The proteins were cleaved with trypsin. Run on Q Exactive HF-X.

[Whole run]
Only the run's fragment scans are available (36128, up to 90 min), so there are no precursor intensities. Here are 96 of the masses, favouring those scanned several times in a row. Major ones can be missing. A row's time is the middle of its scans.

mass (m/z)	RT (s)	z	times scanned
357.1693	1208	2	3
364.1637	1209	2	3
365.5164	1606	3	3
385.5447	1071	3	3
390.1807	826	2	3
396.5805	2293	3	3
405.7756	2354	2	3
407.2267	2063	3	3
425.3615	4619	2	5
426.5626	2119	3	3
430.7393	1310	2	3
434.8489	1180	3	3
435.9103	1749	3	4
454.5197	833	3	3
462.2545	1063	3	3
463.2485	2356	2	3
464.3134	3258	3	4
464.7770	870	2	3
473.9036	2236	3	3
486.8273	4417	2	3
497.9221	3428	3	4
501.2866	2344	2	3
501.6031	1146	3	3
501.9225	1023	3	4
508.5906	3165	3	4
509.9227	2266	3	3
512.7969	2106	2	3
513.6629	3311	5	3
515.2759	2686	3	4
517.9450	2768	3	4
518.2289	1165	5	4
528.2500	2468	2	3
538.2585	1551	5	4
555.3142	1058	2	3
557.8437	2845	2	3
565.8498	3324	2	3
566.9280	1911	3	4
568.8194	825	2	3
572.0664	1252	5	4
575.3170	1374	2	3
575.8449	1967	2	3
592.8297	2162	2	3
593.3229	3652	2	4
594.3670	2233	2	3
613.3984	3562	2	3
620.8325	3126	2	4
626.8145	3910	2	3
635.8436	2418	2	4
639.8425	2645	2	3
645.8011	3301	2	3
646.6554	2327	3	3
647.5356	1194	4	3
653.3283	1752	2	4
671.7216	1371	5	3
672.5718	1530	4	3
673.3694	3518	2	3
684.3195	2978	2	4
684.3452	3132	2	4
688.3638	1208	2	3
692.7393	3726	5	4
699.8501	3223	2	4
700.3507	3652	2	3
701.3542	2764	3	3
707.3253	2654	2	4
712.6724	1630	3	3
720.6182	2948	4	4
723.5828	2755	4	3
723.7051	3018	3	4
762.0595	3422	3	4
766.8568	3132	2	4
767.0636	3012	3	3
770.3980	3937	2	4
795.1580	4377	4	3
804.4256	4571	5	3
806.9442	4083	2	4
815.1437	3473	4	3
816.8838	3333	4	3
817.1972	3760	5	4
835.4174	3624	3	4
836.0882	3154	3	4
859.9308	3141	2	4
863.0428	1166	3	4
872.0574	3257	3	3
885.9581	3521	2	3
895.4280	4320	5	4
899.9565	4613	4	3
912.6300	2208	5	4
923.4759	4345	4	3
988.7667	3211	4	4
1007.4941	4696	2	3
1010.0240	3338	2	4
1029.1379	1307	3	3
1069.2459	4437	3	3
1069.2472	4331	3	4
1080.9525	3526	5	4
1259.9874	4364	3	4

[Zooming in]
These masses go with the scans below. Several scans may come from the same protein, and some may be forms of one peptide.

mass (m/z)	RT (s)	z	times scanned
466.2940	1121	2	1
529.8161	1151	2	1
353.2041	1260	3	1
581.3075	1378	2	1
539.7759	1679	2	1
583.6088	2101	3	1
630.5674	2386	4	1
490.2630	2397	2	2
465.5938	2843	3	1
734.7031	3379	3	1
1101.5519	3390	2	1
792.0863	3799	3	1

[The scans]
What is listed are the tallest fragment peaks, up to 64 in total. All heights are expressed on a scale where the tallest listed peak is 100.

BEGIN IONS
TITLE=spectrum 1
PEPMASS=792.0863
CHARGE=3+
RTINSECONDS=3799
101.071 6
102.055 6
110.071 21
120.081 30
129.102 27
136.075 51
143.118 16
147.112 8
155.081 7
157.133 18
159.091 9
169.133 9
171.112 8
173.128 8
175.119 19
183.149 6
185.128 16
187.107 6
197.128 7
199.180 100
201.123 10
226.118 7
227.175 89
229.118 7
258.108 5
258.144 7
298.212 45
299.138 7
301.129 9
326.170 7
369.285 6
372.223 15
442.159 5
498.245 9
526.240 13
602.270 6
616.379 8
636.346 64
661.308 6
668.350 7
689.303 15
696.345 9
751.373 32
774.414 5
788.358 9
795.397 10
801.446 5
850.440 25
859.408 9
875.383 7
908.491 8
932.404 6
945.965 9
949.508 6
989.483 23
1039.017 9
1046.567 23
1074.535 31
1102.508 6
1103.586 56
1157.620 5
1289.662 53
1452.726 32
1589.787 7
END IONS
Leading candidate: LLAVSGPFHYWGPVVDGQYLR
Confidence in the match: very high
Assignments:
- a2, 199.180
- b2, 227.175
- y5, 636.346
- y10, 1103.586
- y11, 1289.662
- imm Y, 136.075
- b3, 298.212
- y12, 1452.726
- y6, 751.373
- y19²⁺, 1074.535
- imm F, 120.081
- y7, 850.440
- y9, 1046.567
- y17²⁺, 989.483
- imm H, 110.071
- y1, 175.119
- int. LA-CO, 157.133
- int. AV-CO, 143.118
- int. LA, 185.128
- y13²⁺, 795.397
- y18²⁺, 1039.017
- int. PV-CO, 169.133
- int. HY, 301.129
- y16²⁺, 945.965
- imm W, 159.091
- int. AV, 171.112
- int. GP, 155.081
- int. PV, 197.128
- y13, 1589.787
- int. AVS, 258.144
- imm Q, 101.071
- y8, 949.508
- int. VS, 187.107

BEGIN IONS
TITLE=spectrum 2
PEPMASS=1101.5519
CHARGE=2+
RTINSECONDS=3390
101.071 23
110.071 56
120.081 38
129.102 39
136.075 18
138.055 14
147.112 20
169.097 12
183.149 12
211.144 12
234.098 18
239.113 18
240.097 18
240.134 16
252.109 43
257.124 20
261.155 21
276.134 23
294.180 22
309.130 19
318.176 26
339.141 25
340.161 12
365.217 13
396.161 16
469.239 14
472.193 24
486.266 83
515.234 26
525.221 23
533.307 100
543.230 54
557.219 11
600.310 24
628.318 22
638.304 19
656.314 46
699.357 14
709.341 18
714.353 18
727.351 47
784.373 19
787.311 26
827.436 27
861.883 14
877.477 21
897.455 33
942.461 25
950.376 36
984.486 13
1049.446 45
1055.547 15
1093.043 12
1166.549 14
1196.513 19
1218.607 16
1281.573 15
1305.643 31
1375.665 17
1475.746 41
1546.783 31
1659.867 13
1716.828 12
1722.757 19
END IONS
Leading candidate: GGHSGFLAGLSYLDLNNPAGNK
Confidence in the match: very high
Assignments:
- y5, 486.266
- imm H, 110.071
- b6, 543.230
- b8, 727.351
- b7, 656.314
- b3, 252.109
- y14, 1475.746
- y1-H2O, 129.102
- imm F, 120.081
- b10, 897.455
- y12, 1305.643
- y15, 1546.783
- y8, 827.436
- y3, 318.176
- a6, 515.234
- b4, 339.141
- y9, 942.461
- y6, 600.310
- b6-H2O, 525.221
- a7, 628.318
- y2, 261.155
- y1, 147.112
- b9, 784.373
- b7-H2O, 638.304
- imm Y, 136.075
- b3-H2O, 234.098
- y7, 714.353
- b8-H2O, 709.341
- b14, 1375.665
- y11, 1218.607
- b5, 396.161
- y10, 1055.547
- y5-NH3, 469.239
- a8, 699.357
- y16, 1659.867
- b11, 984.486
- precursor-NH3²⁺, 1093.043
- int. PA, 169.097
- b17, 1716.828
- int. NPAG, 340.161

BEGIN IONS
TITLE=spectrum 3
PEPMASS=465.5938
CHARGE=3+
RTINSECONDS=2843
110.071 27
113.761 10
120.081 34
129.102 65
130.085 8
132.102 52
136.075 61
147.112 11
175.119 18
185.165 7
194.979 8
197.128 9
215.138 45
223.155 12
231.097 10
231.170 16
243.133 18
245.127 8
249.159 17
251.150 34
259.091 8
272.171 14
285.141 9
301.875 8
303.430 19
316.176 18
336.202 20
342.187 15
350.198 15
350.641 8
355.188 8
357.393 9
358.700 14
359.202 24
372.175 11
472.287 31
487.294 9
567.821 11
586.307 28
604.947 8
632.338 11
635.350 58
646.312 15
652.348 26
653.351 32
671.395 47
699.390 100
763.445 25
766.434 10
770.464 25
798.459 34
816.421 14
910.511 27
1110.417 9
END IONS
Leading candidate: IEELFKYLSPR
Confidence in the match: very high
Assignments:
- imm Y, 136.075
- y5, 635.350
- a2, 215.138
- imm F, 120.081
- y4, 472.287
- y7, 910.511
- y6, 763.445
- y3, 359.202
- b2, 243.133
- y1, 175.119
- y2, 272.171
- y9-H2O²⁺, 567.821
- b3, 372.175

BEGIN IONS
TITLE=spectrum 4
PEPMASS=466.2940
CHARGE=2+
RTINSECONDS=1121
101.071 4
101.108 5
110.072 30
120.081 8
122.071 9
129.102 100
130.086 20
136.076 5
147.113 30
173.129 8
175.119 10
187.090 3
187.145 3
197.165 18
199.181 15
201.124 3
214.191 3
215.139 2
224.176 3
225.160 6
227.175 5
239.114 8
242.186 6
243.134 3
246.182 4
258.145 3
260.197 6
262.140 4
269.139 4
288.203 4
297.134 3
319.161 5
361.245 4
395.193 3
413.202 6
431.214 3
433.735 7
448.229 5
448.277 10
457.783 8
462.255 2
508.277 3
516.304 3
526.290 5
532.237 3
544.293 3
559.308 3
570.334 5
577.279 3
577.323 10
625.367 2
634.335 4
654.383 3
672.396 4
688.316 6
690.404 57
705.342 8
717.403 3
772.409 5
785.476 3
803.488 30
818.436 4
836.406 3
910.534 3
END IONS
Leading candidate: KILESTLK
Confidence in the match: very high
Assignments:
- y1-H2O, 129.102
- y6, 690.404
- y1, 147.113
- y7, 803.488
- y1-NH3, 130.086
- y4, 448.277
- y5, 577.323
- precursor-NH3²⁺, 457.783
- y2, 260.197
- b2-NH3, 225.160
- b2, 242.186
- a1, 101.108
- b6, 672.396
- y3, 361.245
- b2-H2O, 224.176
- b6-H2O, 654.383
- b7, 785.476
- y5-H2O, 559.308
- a2, 214.191
- int. LEST, 431.214

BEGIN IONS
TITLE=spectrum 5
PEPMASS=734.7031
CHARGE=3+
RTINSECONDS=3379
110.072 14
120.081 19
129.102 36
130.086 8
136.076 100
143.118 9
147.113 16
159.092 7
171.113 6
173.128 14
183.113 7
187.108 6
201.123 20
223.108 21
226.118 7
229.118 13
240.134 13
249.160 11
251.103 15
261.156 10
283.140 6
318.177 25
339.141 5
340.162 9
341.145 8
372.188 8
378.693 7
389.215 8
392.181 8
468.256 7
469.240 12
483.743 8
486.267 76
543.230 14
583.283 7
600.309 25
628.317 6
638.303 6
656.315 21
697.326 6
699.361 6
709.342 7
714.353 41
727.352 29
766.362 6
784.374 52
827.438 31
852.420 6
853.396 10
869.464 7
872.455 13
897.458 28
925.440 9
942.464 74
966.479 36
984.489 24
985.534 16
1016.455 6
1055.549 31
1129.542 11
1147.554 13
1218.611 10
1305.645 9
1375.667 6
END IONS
Same neutral mass as scan 2, in a different charge state and at about the same time. Shared peaks include that scan's y5, y6, y7, y8, y9, y10, y11 and y12.
Leading candidate: GGHSGFLAGLSYLDLNNPAGNK
Confidence in the match: very high
Assignments:
- imm Y, 136.076
- y5, 486.267
- y9, 942.464
- b9, 784.374
- y7, 714.353
- b11-H2O, 966.479
- y1-H2O, 129.102
- y10, 1055.549
- y8, 827.438
- b8, 727.352
- b10, 897.458
- y6, 600.309
- y3, 318.177
- b11, 984.489
- int. SY-CO, 223.108
- b7, 656.315
- int. LS, 201.123
- imm F, 120.081
- y1, 147.113
- int. SY, 251.103
- int. LS-CO, 173.128
- imm H, 110.072
- b6, 543.230
- int. LD, 229.118
- b12, 1147.554
- y5-NH3, 469.240
- b12-H2O, 1129.542
- y11, 1218.611
- y2, 261.156
- y12, 1305.645
- y9-NH3, 925.440
- int. NPAG, 340.162
- int. GL-CO, 143.118
- y1-NH3, 130.086
- int. YLD, 392.181
- y4, 389.215
- b11-H2O²⁺, 483.743
- y4-NH3, 372.188
- int. PAG, 226.118
- int. LS-H2O, 183.113
- y6-NH3, 583.283
- a10, 869.464
- b8-H2O, 709.342
- y7-NH3, 697.326
- b9-H2O, 766.362
- b7-H2O, 638.303
- b14, 1375.667
- a7, 628.317
- a8, 699.361
- int. NPA, 283.140
- int. GL, 171.113
- b4, 339.141

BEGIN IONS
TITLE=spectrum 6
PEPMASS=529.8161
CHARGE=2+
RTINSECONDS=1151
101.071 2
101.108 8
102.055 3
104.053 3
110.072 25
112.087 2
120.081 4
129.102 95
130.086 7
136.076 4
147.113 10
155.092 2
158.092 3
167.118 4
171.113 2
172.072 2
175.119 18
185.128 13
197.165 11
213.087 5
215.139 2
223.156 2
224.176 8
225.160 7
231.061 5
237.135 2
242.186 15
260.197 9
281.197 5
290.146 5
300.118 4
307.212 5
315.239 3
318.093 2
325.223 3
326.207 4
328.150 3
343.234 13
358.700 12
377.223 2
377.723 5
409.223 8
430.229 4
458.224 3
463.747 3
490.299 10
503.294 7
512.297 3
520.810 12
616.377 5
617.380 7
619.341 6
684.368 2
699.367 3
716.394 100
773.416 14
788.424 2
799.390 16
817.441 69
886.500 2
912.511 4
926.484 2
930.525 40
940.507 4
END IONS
Leading candidate: KLTPETLTR
Confidence in the match: very high
Assignments:
- y6, 716.394
- y7, 817.441
- y8, 930.525
- y1, 175.119
- b2, 242.186
- b3, 343.234
- precursor-H2O²⁺, 520.810
- y6²⁺, 358.700
- y4, 490.299
- a1, 101.108
- b2-H2O, 224.176
- y7²⁺, 409.223
- b2-NH3, 225.160
- y5, 619.341
- y8-H2O, 912.511
- b3-NH3, 326.207
- y6-NH3, 699.367
- y1-NH3, 158.092
- b3-H2O, 325.223
- imm E, 102.055
- a3, 315.239
- int. TPE, 328.150
- imm R-NH3, 112.087
- int. LT, 215.139

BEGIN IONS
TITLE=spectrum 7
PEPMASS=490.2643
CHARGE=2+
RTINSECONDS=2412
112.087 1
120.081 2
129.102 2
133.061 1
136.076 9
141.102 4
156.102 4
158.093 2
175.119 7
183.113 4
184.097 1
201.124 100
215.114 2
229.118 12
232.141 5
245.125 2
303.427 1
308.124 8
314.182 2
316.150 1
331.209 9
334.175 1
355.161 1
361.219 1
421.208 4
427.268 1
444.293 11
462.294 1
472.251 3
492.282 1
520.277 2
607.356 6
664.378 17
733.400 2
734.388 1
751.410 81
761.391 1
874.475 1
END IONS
Leading candidate: DISGYLVGR
Confidence in the match: very high
Assignments:
- a2, 201.124
- y7, 751.410
- y6, 664.378
- b2, 229.118
- y4, 444.293
- imm Y, 136.076
- y3, 331.209
- int. SGY, 308.124
- y1, 175.119
- y5, 607.356
- y2, 232.141
- int. ISGY, 421.208
- y2-NH3, 215.114
- y3-NH3, 314.182
- y7-H2O, 733.400
- y1-NH3, 158.093
- b4-H2O, 355.161
- b3, 316.150
- y4-NH3, 427.268
- int. GYL, 334.175
- imm R-NH3, 112.087
- y7-NH3, 734.388

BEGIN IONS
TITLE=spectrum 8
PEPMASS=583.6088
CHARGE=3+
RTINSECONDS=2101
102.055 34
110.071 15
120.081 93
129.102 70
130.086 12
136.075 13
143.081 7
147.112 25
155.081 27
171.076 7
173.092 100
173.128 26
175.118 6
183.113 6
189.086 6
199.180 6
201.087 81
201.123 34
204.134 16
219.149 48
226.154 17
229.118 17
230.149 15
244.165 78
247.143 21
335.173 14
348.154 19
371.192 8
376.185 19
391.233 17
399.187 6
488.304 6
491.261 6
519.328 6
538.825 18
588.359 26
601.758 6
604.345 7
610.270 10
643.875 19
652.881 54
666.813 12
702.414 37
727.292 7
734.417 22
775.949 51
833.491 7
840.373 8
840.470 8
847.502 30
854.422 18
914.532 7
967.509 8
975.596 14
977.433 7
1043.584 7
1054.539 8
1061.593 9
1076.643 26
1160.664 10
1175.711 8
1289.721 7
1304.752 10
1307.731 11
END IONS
Leading candidate: ESSLLNQHIC(+119.00)AVMGK
Confidence in the match: low
Assignments:
- y1-H2O, 129.102
- a1, 102.055
- y1, 147.112
- y2, 204.134
- imm H, 110.071
- y3, 335.173
- y11²⁺, 666.813
- y1-NH3, 130.086
- y10²⁺, 610.270
- y7, 840.373
- y8, 977.433
- y6, 727.292
- a2, 189.086
- y10-NH3²⁺, 601.758
- b4-H2O, 399.187

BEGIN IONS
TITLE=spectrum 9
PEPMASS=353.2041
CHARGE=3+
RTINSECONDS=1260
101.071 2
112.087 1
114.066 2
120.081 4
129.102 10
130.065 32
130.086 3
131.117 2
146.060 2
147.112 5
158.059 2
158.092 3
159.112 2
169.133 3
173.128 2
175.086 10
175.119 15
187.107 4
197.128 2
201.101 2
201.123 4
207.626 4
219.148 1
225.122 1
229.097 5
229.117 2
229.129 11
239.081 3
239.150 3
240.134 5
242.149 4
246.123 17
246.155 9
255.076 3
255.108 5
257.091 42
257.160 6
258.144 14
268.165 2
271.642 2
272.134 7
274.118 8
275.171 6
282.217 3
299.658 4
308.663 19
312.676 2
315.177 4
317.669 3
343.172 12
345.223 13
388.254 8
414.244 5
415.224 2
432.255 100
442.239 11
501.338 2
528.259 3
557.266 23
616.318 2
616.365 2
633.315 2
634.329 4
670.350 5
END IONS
Leading candidate: DRAVDLIQK
Confidence in the match: very high
Assignments:
- b5, 557.266
- y2-NH3, 258.144
- b3, 343.172
- b4, 442.239
- y1-H2O, 129.102
- y3, 388.254
- b2, 272.134
- y2, 275.171
- y2-H2O, 257.160
- a4, 414.244
- b6, 670.350
- y1, 147.112
- b2-NH3, 255.108
- a3, 315.177
- y1-NH3, 130.086
- y6³⁺, 239.150
- y4, 501.338
- y5, 616.365
- imm Q, 101.071
- imm R-NH3, 112.087

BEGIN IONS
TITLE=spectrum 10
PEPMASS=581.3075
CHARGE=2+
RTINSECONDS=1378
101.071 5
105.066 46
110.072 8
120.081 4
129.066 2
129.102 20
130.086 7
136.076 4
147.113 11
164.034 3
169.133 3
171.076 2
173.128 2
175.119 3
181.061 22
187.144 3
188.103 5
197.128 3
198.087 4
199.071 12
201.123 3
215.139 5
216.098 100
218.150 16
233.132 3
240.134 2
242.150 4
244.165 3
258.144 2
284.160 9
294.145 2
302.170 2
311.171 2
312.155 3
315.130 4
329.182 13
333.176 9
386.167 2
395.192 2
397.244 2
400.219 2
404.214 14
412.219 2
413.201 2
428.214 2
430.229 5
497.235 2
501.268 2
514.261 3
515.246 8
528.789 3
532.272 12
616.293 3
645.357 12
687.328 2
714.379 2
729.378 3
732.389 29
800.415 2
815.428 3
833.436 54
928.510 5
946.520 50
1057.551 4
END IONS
Leading candidate: SQLTSLQADAK
Confidence in the match: very high
Assignments:
- b2, 216.098
- y8, 833.436
- y9, 946.520
- y7, 732.389
- y1-H2O, 129.102
- y2, 218.150
- y4, 404.214
- b3, 329.182
- b2-NH3, 199.071
- y6, 645.357
- y5, 532.272
- y1, 147.113
- y3, 333.176
- int. LTS-H2O, 284.160
- y5-NH3, 515.246
- y1-NH3, 130.086
- a2, 188.103
- y9-H2O, 928.510
- int. LT, 215.139
- imm Q, 101.071
- b4, 430.229
- y10-NH3, 1057.551
- int. QAD, 315.130
- int. QL, 242.150
- b2-H2O, 198.087
- y5-H2O, 514.261
- int. LT-CO, 187.144
- b3-NH3, 312.155
- y2-NH3, 201.123
- y10-H2O²⁺, 528.789
- int. LT-H2O, 197.128
- y8-H2O, 815.428
- int. LQAD, 428.214
- int. QADA, 386.167
- b4-H2O, 412.219
- b3-H2O, 311.171
- int. LTS, 302.170
- y7-H2O, 714.379
- b4-NH3, 413.201
- int. SLQA, 400.219

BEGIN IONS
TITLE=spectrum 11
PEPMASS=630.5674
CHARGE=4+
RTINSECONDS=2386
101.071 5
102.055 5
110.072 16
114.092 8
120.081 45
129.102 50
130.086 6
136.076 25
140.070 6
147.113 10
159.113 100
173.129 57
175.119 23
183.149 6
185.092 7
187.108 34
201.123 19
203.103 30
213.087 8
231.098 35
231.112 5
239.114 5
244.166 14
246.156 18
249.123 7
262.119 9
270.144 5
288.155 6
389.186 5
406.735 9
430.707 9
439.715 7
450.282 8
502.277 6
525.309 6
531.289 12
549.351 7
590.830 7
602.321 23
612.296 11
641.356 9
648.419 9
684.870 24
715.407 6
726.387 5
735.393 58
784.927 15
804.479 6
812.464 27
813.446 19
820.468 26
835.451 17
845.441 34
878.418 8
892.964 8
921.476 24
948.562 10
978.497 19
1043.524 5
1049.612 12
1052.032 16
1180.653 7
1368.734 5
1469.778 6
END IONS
Leading candidate: SVTEFNGDTVTSTMTKGDVVFKR
Confidence in the match: very high
Assignments:
- a2, 159.113
- y13²⁺, 735.393
- int. VT-CO, 173.129
- imm F, 120.081
- int. TE, 231.098
- b2, 187.108
- int. TE-CO, 203.103
- y7, 820.468
- y17²⁺, 921.476
- y12²⁺, 684.870
- y1, 175.119
- int. VT, 201.123
- y18²⁺, 978.497
- y15²⁺, 835.451
- y19²⁺, 1052.032
- y14²⁺, 784.927
- y9, 1049.612
- y8, 948.562
- y11²⁺, 641.356
- int. FN, 262.119
- y5, 648.419
- y16²⁺, 892.964
- y3, 450.282
- int. TE-H2O, 213.087
- y10, 1180.653
- y10²⁺, 590.830
- y4, 549.351
- b3, 288.155
- y9²⁺, 525.309
- y13, 1469.778
- imm E, 102.055
- y13-H2O²⁺, 726.387
- b3-H2O, 270.144
- y19-NH3²⁺, 1043.524
- y12, 1368.734

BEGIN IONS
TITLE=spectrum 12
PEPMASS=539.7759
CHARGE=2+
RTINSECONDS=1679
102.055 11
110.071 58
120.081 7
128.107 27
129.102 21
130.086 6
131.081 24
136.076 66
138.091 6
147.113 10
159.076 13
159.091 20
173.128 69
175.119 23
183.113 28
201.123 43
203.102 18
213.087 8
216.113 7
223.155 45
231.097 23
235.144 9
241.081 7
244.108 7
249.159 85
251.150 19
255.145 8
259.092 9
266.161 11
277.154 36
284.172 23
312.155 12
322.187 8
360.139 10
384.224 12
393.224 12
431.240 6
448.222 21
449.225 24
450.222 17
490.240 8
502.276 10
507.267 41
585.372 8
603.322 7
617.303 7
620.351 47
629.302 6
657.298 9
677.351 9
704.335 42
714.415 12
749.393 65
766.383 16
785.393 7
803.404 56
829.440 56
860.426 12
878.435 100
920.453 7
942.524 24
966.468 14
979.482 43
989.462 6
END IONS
Leading candidate: VTEEINAFR
Confidence in the match: high
Assignments:
- y7, 878.435
- a2, 173.128
- y6, 749.393
- y5, 620.351
- b2, 201.123
- y8, 979.482
- y4, 507.267
- b2-H2O, 183.113
- y1, 175.119
- y7-H2O, 860.426
- b3-H2O, 312.155
- y3, 393.224
- imm E, 102.055
- int. TEE, 360.139
- y8²⁺, 490.240
- y2, 322.187
- imm F, 120.081
- y5-NH3, 603.322
Probably co-isolated: HIDELSLPR [z=2] - b2 251.150, y5 585.372, y6 714.415, y7 829.440, y8 942.524

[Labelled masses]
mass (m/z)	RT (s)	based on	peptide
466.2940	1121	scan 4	KILESTLK
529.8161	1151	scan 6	KLTPETLTR
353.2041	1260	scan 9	DRAVDLIQK
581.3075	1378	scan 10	SQLTSLQADAK
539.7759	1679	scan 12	VTEEINAFR
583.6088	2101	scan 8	ESSLLNQHIC(+119.00)AVMGK (only a guess)
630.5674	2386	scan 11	SVTEFNGDTVTSTMTKGDVVFKR
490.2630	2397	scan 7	DISGYLVGR
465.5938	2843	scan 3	IEELFKYLSPR
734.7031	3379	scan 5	GGHSGFLAGLSYLDLNNPAGNK
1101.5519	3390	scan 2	GGHSGFLAGLSYLDLNNPAGNK
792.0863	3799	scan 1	LLAVSGPFHYWGPVVDGQYLR